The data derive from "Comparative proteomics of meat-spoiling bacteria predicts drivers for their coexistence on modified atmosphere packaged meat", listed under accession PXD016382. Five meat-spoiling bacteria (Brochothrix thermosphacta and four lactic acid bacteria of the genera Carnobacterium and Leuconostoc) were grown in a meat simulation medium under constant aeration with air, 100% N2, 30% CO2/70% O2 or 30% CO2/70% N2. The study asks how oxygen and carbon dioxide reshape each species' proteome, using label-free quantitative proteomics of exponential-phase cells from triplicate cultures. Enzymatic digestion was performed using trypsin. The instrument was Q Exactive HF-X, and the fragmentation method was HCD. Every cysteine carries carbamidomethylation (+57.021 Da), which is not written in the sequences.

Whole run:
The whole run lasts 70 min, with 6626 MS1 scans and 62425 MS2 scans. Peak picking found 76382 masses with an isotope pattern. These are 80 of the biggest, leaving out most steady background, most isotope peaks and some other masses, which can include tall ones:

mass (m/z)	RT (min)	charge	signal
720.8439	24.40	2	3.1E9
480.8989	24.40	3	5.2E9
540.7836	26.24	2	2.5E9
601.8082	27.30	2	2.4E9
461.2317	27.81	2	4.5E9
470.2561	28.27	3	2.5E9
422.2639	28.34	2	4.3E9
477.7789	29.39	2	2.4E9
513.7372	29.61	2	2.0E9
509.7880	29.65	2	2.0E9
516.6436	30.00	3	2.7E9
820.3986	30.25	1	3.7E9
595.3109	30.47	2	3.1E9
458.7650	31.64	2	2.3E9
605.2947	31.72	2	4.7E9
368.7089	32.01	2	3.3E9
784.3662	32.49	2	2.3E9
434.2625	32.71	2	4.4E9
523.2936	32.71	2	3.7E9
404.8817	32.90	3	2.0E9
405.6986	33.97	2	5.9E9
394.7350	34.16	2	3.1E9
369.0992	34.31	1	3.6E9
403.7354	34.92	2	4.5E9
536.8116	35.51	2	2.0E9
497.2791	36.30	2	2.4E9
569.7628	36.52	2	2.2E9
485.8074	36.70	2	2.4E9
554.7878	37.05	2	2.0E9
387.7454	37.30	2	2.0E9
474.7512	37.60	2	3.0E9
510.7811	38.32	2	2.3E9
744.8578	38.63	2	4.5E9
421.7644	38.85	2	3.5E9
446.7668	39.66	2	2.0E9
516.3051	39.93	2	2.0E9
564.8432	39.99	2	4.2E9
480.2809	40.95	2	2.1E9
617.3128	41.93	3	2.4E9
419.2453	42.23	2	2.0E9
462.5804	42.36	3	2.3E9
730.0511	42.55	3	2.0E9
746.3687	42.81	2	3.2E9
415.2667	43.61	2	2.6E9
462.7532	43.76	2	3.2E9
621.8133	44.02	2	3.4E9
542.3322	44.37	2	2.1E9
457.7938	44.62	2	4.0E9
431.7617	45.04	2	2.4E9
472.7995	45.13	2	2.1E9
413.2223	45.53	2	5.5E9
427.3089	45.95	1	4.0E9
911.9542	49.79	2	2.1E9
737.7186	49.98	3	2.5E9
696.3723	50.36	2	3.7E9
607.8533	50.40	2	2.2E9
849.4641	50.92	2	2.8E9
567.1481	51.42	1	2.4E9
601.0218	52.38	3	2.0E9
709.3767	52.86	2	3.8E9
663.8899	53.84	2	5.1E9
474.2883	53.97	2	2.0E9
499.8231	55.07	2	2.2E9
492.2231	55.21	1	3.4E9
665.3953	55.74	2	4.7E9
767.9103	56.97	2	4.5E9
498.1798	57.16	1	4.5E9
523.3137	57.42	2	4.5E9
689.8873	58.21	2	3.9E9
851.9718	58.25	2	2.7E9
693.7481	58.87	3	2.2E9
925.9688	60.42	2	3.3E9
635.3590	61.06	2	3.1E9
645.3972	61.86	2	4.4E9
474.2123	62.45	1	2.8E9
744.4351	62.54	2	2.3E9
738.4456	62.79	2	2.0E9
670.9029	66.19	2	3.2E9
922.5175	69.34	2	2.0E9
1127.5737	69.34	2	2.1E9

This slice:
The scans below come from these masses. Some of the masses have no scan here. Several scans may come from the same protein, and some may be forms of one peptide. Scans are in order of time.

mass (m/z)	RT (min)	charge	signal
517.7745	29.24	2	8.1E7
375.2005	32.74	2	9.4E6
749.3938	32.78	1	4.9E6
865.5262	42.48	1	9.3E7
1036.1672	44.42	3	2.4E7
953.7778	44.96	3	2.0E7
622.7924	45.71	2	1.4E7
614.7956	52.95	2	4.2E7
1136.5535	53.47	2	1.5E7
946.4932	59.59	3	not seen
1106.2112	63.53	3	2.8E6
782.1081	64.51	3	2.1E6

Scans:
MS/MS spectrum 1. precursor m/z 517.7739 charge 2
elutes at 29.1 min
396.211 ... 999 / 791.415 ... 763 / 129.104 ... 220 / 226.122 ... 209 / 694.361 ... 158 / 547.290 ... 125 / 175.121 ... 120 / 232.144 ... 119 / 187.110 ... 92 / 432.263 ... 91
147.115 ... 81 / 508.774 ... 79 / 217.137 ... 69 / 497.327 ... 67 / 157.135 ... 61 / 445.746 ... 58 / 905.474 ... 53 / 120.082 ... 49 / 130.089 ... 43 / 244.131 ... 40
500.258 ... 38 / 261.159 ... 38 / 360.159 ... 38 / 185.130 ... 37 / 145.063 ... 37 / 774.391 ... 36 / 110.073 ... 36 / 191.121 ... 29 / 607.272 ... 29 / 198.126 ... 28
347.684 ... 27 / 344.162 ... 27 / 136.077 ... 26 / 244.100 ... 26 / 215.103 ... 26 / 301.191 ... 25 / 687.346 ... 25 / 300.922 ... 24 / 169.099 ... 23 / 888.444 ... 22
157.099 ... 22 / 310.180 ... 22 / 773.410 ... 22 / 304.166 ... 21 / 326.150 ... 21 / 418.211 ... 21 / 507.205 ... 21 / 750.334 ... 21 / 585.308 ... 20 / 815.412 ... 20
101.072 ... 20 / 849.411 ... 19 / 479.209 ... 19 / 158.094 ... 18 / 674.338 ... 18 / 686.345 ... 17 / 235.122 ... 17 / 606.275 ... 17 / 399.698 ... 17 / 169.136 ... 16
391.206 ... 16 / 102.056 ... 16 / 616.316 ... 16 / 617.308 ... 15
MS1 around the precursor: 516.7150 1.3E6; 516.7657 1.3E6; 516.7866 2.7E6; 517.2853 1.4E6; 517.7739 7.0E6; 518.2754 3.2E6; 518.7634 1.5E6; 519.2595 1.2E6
Interpretation: GSVPFDKER
How sure: 0.99
Runners-up: none in contention
Interpreted peaks:
396.211	y6^2
791.415	y6
226.122	b3-H2O
694.361	y5
547.290	y4
175.121	y1
187.110	internal SV
432.263	y3
445.746	y7^2
120.082	immonium F
244.131	b3
360.159	internal PFD
145.063	b2
774.391	y6-NH3
347.684	y5^2
169.099	internal SV-H2O
773.410	y6-H2O
304.166	y2
158.094	y1-NH3
102.056	immonium E

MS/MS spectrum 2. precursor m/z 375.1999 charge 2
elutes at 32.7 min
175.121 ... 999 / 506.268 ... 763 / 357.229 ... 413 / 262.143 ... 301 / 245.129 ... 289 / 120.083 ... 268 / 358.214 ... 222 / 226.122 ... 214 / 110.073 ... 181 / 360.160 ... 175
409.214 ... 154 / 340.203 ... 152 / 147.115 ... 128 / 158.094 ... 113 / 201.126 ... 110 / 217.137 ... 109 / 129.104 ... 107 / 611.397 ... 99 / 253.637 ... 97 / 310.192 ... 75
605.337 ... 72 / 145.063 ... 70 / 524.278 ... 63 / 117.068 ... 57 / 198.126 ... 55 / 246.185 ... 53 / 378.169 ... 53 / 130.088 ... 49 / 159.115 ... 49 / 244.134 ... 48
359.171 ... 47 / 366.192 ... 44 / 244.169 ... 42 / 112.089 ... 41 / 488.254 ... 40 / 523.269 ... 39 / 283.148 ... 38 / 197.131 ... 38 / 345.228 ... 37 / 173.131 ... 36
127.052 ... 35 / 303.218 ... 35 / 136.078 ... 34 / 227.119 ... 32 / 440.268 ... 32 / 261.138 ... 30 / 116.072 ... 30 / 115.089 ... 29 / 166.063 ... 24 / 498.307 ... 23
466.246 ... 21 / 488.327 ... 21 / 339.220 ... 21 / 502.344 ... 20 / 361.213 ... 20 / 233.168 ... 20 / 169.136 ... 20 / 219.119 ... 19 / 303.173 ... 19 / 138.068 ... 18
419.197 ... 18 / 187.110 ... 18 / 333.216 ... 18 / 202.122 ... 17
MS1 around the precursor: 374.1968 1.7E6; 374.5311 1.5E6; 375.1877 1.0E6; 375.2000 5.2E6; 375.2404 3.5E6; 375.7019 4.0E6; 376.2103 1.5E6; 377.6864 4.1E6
Relative to scan 1, the neutral mass is about 285.15 Da lighter. Recurring here: that scan's b2 and b3. Moved by the same mass, divided by the ion's charge: that scan's y3 to 147.115 (y1 here), y4 to 262.143 (y2 here), y5 to 409.214 (y3 here), y6 to 506.268 (y4 here), y6^2 to 253.637 (y4^2 here).
Interpretation: GSVPFDK
How sure: 0.98
Runners-up: none in contention
Interpreted peaks:
506.268	y4
262.143	y2
120.083	immonium F
226.122	b3-H2O
360.160	internal PFD
409.214	y3
147.115	y1
129.104	y1-H2O
253.637	y4^2
605.337	y5
145.063	b2
117.068	a2
130.088	y1-NH3
244.134	b3
366.192	parent-H2O^2
488.254	b5
127.052	b2-H2O
303.173	y5^2

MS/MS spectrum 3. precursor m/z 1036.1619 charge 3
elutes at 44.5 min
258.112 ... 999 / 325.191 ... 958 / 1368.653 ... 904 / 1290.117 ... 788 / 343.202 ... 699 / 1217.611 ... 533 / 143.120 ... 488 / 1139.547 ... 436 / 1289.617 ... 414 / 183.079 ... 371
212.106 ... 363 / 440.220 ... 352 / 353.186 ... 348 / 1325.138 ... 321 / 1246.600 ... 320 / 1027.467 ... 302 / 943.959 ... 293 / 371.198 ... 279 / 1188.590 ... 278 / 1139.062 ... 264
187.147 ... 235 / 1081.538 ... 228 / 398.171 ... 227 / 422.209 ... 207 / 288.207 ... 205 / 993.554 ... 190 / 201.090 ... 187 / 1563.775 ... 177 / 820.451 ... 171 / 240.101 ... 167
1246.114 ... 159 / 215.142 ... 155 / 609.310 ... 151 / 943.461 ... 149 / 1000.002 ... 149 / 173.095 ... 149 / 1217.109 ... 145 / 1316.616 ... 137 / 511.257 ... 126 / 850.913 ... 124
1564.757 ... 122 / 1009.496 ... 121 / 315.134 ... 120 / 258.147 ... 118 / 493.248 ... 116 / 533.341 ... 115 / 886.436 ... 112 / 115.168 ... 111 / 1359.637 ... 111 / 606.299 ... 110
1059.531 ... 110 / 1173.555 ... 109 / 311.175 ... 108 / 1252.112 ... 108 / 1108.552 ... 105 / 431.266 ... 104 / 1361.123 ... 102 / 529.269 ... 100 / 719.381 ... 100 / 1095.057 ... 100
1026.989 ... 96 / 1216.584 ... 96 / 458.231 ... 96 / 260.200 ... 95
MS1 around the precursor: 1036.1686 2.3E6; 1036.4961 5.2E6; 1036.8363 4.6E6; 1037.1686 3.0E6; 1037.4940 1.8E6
Interpretation: EAGISASDVDYINAHGTSTPANDSAETTAIK
How sure: 0.90
Runners-up: none in contention
Interpreted peaks:
258.112	b3
1368.653	y27^2
1290.117	y25^2 iso1
343.202	a4
1217.611	y12
1289.617	y25^2
183.079	b2-H2O
440.220	b5-H2O
353.186	b4-H2O
1325.138	y26^2
943.959	y19^2 iso1
371.198	b4
1188.590	y23^2
1139.062	y22^2
1081.538	y21^2
398.171	internal PAND
201.090	b2
1563.775	y16
820.451	y8
240.101	b3-H2O
1246.114	y24^2
609.310	y12^2
943.461	y19^2
1000.002	y20^2
173.095	a2
1316.616	y26-NH3^2
511.257	b6-H2O
850.913	y17^2
258.147	internal GIS
533.341	y5
886.436	y18^2
1359.637	y27-H2O^2
529.269	b6
458.231	b5
260.200	y2

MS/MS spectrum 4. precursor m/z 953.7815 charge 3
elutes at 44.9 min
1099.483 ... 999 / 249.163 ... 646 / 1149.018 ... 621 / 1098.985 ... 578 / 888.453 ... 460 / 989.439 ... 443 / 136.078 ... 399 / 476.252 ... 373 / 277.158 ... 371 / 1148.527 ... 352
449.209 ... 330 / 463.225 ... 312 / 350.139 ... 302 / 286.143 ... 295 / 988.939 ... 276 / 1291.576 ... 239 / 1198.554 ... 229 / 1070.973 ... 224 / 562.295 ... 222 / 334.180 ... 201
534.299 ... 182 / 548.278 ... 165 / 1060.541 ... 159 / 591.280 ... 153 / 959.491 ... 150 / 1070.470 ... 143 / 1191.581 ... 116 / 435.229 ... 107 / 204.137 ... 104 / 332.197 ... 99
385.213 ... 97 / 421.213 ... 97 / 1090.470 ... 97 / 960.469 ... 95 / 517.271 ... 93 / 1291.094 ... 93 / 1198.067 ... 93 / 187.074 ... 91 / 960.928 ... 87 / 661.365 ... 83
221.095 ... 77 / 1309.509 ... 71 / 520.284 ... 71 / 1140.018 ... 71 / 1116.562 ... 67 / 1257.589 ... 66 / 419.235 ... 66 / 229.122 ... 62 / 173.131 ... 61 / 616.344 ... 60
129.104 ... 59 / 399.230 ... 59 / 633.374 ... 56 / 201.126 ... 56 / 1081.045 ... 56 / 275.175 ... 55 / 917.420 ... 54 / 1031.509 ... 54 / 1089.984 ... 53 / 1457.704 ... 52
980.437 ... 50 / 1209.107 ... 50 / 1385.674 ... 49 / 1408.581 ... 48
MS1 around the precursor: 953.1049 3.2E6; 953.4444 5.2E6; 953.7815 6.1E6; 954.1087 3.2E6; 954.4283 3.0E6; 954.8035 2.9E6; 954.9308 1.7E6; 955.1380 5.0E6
Interpretation: IYGEVVGYGSTCDAGHMTAPSIDGSGAGK with an M+2 precursor
How sure: 0.99
Runners-up: none in contention
Interpreted peaks:
1099.483	y23^2 iso1
249.163	a2
1098.985	y23^2
888.453	y10
989.439	y21^2 iso1
136.078	immonium Y
476.252	y6
277.158	b2
1148.527	y24^2
449.209	internal YGEV
463.225	b4
350.139	internal YGE
286.143	internal GEV
988.939	y21^2
1070.973	y22^2 iso1
562.295	b5
334.180	b3
534.299	a5
1060.541	y12
591.280	y7
959.491	y11
1070.470	y22^2
1191.581	y13
435.229	a4
204.137	y2
332.197	y4
385.213	internal GEVV
1090.470	y23-NH3^2
1291.094	y27^2
187.074	internal GE
661.365	b6
221.095	internal YG
419.235	y5
229.122	internal EV
173.131	internal SI-CO
129.104	y1-H2O
201.126	internal SI
275.175	y3
1089.984	y23-H2O^2
1385.674	y15

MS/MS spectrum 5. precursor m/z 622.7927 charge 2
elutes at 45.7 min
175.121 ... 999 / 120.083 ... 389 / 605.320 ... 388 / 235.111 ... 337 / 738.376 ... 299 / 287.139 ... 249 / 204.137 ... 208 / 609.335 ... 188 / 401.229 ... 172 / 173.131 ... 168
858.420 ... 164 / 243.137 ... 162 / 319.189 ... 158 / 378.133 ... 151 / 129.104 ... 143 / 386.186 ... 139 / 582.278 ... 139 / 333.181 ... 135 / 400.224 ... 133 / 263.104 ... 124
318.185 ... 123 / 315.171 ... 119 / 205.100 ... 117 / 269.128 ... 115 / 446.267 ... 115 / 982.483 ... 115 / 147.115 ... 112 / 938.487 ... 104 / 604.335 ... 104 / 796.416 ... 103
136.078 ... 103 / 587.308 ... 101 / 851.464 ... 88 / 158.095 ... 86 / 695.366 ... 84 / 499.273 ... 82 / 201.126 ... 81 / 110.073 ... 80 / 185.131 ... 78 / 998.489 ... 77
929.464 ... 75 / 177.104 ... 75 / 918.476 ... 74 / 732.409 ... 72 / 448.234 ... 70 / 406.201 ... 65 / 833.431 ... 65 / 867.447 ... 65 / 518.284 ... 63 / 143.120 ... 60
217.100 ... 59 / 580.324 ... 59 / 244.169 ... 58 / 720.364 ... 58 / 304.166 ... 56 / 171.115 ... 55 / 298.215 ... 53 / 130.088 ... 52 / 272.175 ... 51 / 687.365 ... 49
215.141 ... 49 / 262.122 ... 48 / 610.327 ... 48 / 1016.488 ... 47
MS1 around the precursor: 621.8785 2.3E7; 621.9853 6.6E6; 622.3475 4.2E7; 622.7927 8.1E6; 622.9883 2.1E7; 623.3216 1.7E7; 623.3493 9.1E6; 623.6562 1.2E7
Interpretation: DFDATLYM[+15.9949]PR
How sure: 0.99
Runners-up: none in contention
Interpreted peaks:
175.121	y1
120.083	immonium F
235.111	a2
378.133	b3
582.278	y4
263.104	b2
982.483	y8
796.416	y6
136.078	immonium Y
158.095	y1-NH3
695.366	y5
918.476	y8-CH4SO
732.409	y6-CH4SO
867.447	y7
272.175	y2
Likely co-fragmented peptide: FTHISTGGGASLEYLEGK (3+, m/z 622.99): y1 147.115, y2 204.137, y3 333.181, b3 386.186, y4 446.267, b4 499.273, y5 609.335, y6 738.376, y7 851.464, b9 858.420, b10 929.464, b11 1016.488

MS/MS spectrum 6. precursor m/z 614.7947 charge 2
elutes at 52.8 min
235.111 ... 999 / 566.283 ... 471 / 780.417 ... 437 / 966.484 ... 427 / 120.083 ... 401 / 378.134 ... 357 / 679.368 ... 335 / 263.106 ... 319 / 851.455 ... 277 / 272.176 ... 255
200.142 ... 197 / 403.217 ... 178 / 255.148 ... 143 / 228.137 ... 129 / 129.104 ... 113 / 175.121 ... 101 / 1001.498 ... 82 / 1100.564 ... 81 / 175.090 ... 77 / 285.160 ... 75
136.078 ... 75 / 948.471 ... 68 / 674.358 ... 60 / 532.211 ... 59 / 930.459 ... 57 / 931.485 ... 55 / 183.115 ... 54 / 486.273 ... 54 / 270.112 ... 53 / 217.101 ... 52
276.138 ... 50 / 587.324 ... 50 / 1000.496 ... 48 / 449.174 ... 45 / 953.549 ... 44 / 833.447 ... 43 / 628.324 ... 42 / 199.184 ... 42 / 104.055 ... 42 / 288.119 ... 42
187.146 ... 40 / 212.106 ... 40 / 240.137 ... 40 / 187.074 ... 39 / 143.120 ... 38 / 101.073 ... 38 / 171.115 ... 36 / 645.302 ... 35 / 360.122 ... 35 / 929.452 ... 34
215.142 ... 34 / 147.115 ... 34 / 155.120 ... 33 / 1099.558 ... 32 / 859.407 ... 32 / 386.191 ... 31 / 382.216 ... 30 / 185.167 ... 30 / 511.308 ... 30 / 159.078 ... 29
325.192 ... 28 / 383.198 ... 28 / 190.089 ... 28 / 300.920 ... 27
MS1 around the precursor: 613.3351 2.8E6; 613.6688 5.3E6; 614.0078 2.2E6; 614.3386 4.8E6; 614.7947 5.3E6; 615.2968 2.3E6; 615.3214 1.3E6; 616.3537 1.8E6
Relative to scan 5, this peptide measures about 16.00 Da lighter. Recurring here: that scan's b2, b3, y1 and y2. Shifted by that mass: scan 5's y4 to 566.283, y5 to 679.368, y6 to 780.417, y7 to 851.455, y8 to 966.484.
Interpretation: DFDATLYMPR
How sure: 0.99
Runners-up: none in contention
Interpreted peaks:
235.111	a2
566.283	y4
780.417	y6
966.484	y8
120.083	immonium F
378.134	b3
679.368	y5
263.106	b2
851.455	y7
272.176	y2
403.217	y3
255.148	y2-NH3
175.121	y1
136.078	immonium Y
948.471	y8-H2O
532.211	b5-H2O
449.174	b4
833.447	y7-H2O
104.055	immonium M
187.146	internal TL-CO
187.074	internal DA
645.302	b6-H2O
360.122	b3-H2O
215.142	internal TL
386.191	y3-NH3
159.078	internal DA-CO
Likely co-fragmented peptide: NLGIQTIVAATESGHTAR (3+, m/z 613.67): b2 228.137, b3 285.160, y6 628.324, y9 929.452, y10 1000.496, y11 1099.558

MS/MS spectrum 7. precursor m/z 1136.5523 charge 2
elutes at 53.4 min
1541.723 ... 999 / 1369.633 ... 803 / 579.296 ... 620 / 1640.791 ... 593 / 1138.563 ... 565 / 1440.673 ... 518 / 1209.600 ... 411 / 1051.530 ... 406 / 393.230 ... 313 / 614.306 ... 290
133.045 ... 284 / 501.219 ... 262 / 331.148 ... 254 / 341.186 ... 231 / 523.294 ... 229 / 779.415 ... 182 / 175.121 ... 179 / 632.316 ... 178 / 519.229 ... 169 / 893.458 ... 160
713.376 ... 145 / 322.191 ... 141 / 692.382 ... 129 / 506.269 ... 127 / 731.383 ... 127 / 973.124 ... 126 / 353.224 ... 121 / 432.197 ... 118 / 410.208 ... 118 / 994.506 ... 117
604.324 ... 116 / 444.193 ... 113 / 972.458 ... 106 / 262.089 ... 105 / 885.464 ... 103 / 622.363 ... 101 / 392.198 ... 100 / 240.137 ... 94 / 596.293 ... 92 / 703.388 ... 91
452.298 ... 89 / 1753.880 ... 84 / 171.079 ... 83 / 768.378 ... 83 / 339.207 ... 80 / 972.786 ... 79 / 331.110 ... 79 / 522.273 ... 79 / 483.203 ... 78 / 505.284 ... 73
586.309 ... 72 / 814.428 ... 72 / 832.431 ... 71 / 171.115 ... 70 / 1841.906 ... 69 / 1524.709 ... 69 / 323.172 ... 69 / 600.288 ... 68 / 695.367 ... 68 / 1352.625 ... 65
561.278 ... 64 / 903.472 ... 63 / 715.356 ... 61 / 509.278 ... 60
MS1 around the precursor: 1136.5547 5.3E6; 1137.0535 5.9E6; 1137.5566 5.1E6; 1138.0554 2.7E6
Interpretation: GLCTSIVTACASGTNSIGEAFR
How sure: 0.99
Runners-up: none in contention
Interpreted peaks:
1541.723	y15
1369.633	y13
579.296	y5
1640.791	y16
1138.563	y11
1440.673	y14
1209.600	y12
1051.530	y10
393.230	y3
614.306	b6-H2O
133.045	immonium C(cam)
501.219	b5-H2O
331.148	b3
779.415	y7
175.121	y1
632.316	b6
519.229	b5
893.458	y8
713.376	b7-H2O
322.191	y2
692.382	y6
731.383	b7
432.197	b4
994.506	y9
604.324	a6
262.089	internal CT
885.464	b9-H2O
596.293	y12-H2O^2
703.388	a7
1753.880	y17
522.273	y4
814.428	b8-H2O
832.431	b8
171.115	b2
903.472	b9

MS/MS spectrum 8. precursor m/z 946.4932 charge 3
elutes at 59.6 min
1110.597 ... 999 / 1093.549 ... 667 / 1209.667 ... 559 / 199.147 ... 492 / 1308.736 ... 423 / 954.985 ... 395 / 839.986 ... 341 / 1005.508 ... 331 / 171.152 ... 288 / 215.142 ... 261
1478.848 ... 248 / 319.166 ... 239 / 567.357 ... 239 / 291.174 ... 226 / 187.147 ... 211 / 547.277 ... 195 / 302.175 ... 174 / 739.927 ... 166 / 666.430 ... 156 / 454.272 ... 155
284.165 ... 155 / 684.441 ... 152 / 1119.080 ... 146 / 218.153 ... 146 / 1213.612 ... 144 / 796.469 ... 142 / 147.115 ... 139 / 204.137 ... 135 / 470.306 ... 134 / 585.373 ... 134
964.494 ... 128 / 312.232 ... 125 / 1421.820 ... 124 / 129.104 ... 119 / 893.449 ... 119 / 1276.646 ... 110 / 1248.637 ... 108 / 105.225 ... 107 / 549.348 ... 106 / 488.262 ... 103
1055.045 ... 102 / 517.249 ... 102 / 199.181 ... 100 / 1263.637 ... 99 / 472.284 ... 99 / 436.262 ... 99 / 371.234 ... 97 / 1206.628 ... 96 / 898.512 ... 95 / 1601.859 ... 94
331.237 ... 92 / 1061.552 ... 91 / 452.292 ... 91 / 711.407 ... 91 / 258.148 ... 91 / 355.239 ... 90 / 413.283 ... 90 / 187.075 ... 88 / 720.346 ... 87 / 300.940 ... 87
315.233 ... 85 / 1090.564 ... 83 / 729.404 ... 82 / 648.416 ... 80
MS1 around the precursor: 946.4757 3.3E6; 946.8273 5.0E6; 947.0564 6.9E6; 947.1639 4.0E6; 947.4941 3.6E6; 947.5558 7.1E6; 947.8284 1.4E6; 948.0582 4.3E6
Interpretation: VVITGMGAVTPVGNTVETYWDSLKN[+0.9840]GK
How sure: 0.90
Runners-up: none in contention
Interpreted peaks:
1093.549	y9-H2O
199.147	b2
954.985	y17^2
1005.508	y18^2
171.152	a2
319.166	y3
547.277	y9-H2O^2
1119.080	y21^2
147.115	y1
204.137	y2
470.306	b5
312.232	b3
129.104	y1-H2O
1055.045	y19^2
1263.637	y24^2
371.234	internal VITG
452.292	b5-H2O
413.283	b4
1090.564	y20^2
729.404	b8

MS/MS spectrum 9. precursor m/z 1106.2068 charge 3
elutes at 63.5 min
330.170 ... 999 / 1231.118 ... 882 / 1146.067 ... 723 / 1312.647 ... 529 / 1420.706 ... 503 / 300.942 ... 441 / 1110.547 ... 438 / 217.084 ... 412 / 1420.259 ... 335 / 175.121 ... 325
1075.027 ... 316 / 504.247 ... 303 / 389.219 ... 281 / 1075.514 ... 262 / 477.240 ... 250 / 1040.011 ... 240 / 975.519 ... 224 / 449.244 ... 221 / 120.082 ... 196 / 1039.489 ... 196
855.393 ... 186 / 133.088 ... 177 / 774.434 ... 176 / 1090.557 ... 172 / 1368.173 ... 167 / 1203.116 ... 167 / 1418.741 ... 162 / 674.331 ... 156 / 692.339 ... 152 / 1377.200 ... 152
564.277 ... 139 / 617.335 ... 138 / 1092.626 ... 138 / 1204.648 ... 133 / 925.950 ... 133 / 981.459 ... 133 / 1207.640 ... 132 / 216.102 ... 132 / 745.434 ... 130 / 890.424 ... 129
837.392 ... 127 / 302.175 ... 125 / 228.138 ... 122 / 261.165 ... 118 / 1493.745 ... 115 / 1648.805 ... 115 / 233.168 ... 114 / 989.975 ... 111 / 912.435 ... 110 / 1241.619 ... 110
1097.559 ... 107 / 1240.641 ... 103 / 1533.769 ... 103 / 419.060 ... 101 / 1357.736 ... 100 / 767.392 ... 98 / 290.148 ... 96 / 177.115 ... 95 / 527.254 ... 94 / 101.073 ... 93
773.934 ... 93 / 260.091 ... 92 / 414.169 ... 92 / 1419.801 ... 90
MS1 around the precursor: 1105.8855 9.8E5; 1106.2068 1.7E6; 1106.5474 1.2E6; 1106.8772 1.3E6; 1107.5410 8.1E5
Interpretation: TDLFSQYGIAAAVQAMDDSQLDTEKIDVDR with an M+1 precursor
How sure: 0.99
Runners-up: none in contention
Interpreted peaks:
330.170	b3
1231.118	y23^2
1146.067	y21^2
1312.647	y24^2
1110.547	y20^2
217.084	b2
175.121	y1
1075.027	y19^2
504.247	y4
389.219	y3
477.240	b4
975.519	y8
449.244	a4
120.082	immonium F
1039.489	y18^2
855.393	b7
1090.557	y9
1368.173	y25-NH3^2
1418.741	y12
674.331	b6-H2O
692.339	b6
564.277	b5
617.335	y5
925.950	y16^2
981.459	y17-NH3^2
216.102	internal SQ
745.434	y6
890.424	y15^2
837.392	b7-H2O
302.175	a3
228.138	internal VQ
261.165	internal LF
1493.745	y27^2
1648.805	y14
233.168	internal LF-CO
989.975	y17^2
912.435	b8
1533.769	y13
767.392	y13^2
290.148	y2
101.073	immonium Q

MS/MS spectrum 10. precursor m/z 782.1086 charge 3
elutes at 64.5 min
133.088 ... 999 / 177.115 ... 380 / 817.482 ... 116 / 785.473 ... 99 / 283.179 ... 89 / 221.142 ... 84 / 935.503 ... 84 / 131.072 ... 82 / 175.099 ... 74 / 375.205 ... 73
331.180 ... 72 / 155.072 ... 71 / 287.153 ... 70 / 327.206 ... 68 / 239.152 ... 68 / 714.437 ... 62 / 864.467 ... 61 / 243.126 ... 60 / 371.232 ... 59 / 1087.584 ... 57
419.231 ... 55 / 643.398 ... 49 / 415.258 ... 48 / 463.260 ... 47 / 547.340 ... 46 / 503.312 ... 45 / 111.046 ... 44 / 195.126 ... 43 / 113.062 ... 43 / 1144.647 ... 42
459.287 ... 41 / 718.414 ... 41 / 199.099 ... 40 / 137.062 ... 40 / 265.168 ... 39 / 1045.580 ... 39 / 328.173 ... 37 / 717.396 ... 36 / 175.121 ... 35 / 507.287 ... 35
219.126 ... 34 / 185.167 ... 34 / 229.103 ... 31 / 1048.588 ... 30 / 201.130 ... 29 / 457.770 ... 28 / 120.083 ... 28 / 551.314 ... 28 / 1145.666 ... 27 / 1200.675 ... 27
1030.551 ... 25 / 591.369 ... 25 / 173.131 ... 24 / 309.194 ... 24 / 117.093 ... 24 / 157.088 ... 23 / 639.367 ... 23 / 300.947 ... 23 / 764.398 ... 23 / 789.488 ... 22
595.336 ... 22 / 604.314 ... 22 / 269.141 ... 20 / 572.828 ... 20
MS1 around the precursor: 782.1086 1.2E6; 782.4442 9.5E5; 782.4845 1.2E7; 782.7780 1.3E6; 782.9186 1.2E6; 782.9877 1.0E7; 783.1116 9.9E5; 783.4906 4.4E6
Interpretation: RVAPFFVPMVIGNMAAGNIAIR
How sure: 0.98
Runners-up: none in contention
Interpreted peaks:
817.482	b7
785.473	y8
239.152	b2-NH3
714.437	y7
1087.584	y11
643.398	y6
1144.647	b10
718.414	b6
1045.580	b9
175.121	y1
457.770	b8^2
120.083	immonium F
1200.675	y12
1030.551	y10
789.488	a7
572.828	b10^2
Likely co-fragmented peptide: SLEDALAFIEAGATR (2+, m/z 782.41): y6 604.314, y7 717.396, y8 864.467, y9 935.503, y10 1048.588

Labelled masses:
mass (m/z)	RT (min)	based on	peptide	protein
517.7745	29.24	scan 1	GSVPFDKER	fabF
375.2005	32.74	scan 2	GSVPFDK	fabF
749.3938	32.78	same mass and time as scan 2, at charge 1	GSVPFDK	fabF
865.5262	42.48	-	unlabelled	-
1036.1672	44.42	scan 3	EAGISASDVDYINAHGTSTPANDSAETTAIK	fabF
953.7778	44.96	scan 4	IYGEVVGYGSTCDAGHMTAPSIDGSGAGK with an M+2 precursor	fabF
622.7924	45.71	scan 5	DFDATLYM[+15.9949]PR	fabF
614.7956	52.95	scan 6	DFDATLYMPR	fabF
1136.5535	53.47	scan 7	GLCTSIVTACASGTNSIGEAFR	fabF
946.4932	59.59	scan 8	VVITGMGAVTPVGNTVETYWDSLKN[+0.9840]GK	fabF
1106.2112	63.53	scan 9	TDLFSQYGIAAAVQAMDDSQLDTEKIDVDR with an M+1 precursor	fabF
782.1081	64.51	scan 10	RVAPFFVPMVIGNMAAGNIAIR	fabF

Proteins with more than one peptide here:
- Scans 1, 2, 3, 4, 5, 6, 7, 8, 9 and 10: 9 peptides of 3-oxoacyl-[acyl-carrier-protein] synthase 2 (fabF, A0AAW9K1L4). These scans cover residues 4-30, 54-63, 69-98, 127-148, 153-174, 216-224, 251-279 and 287-317 of its 414 residues.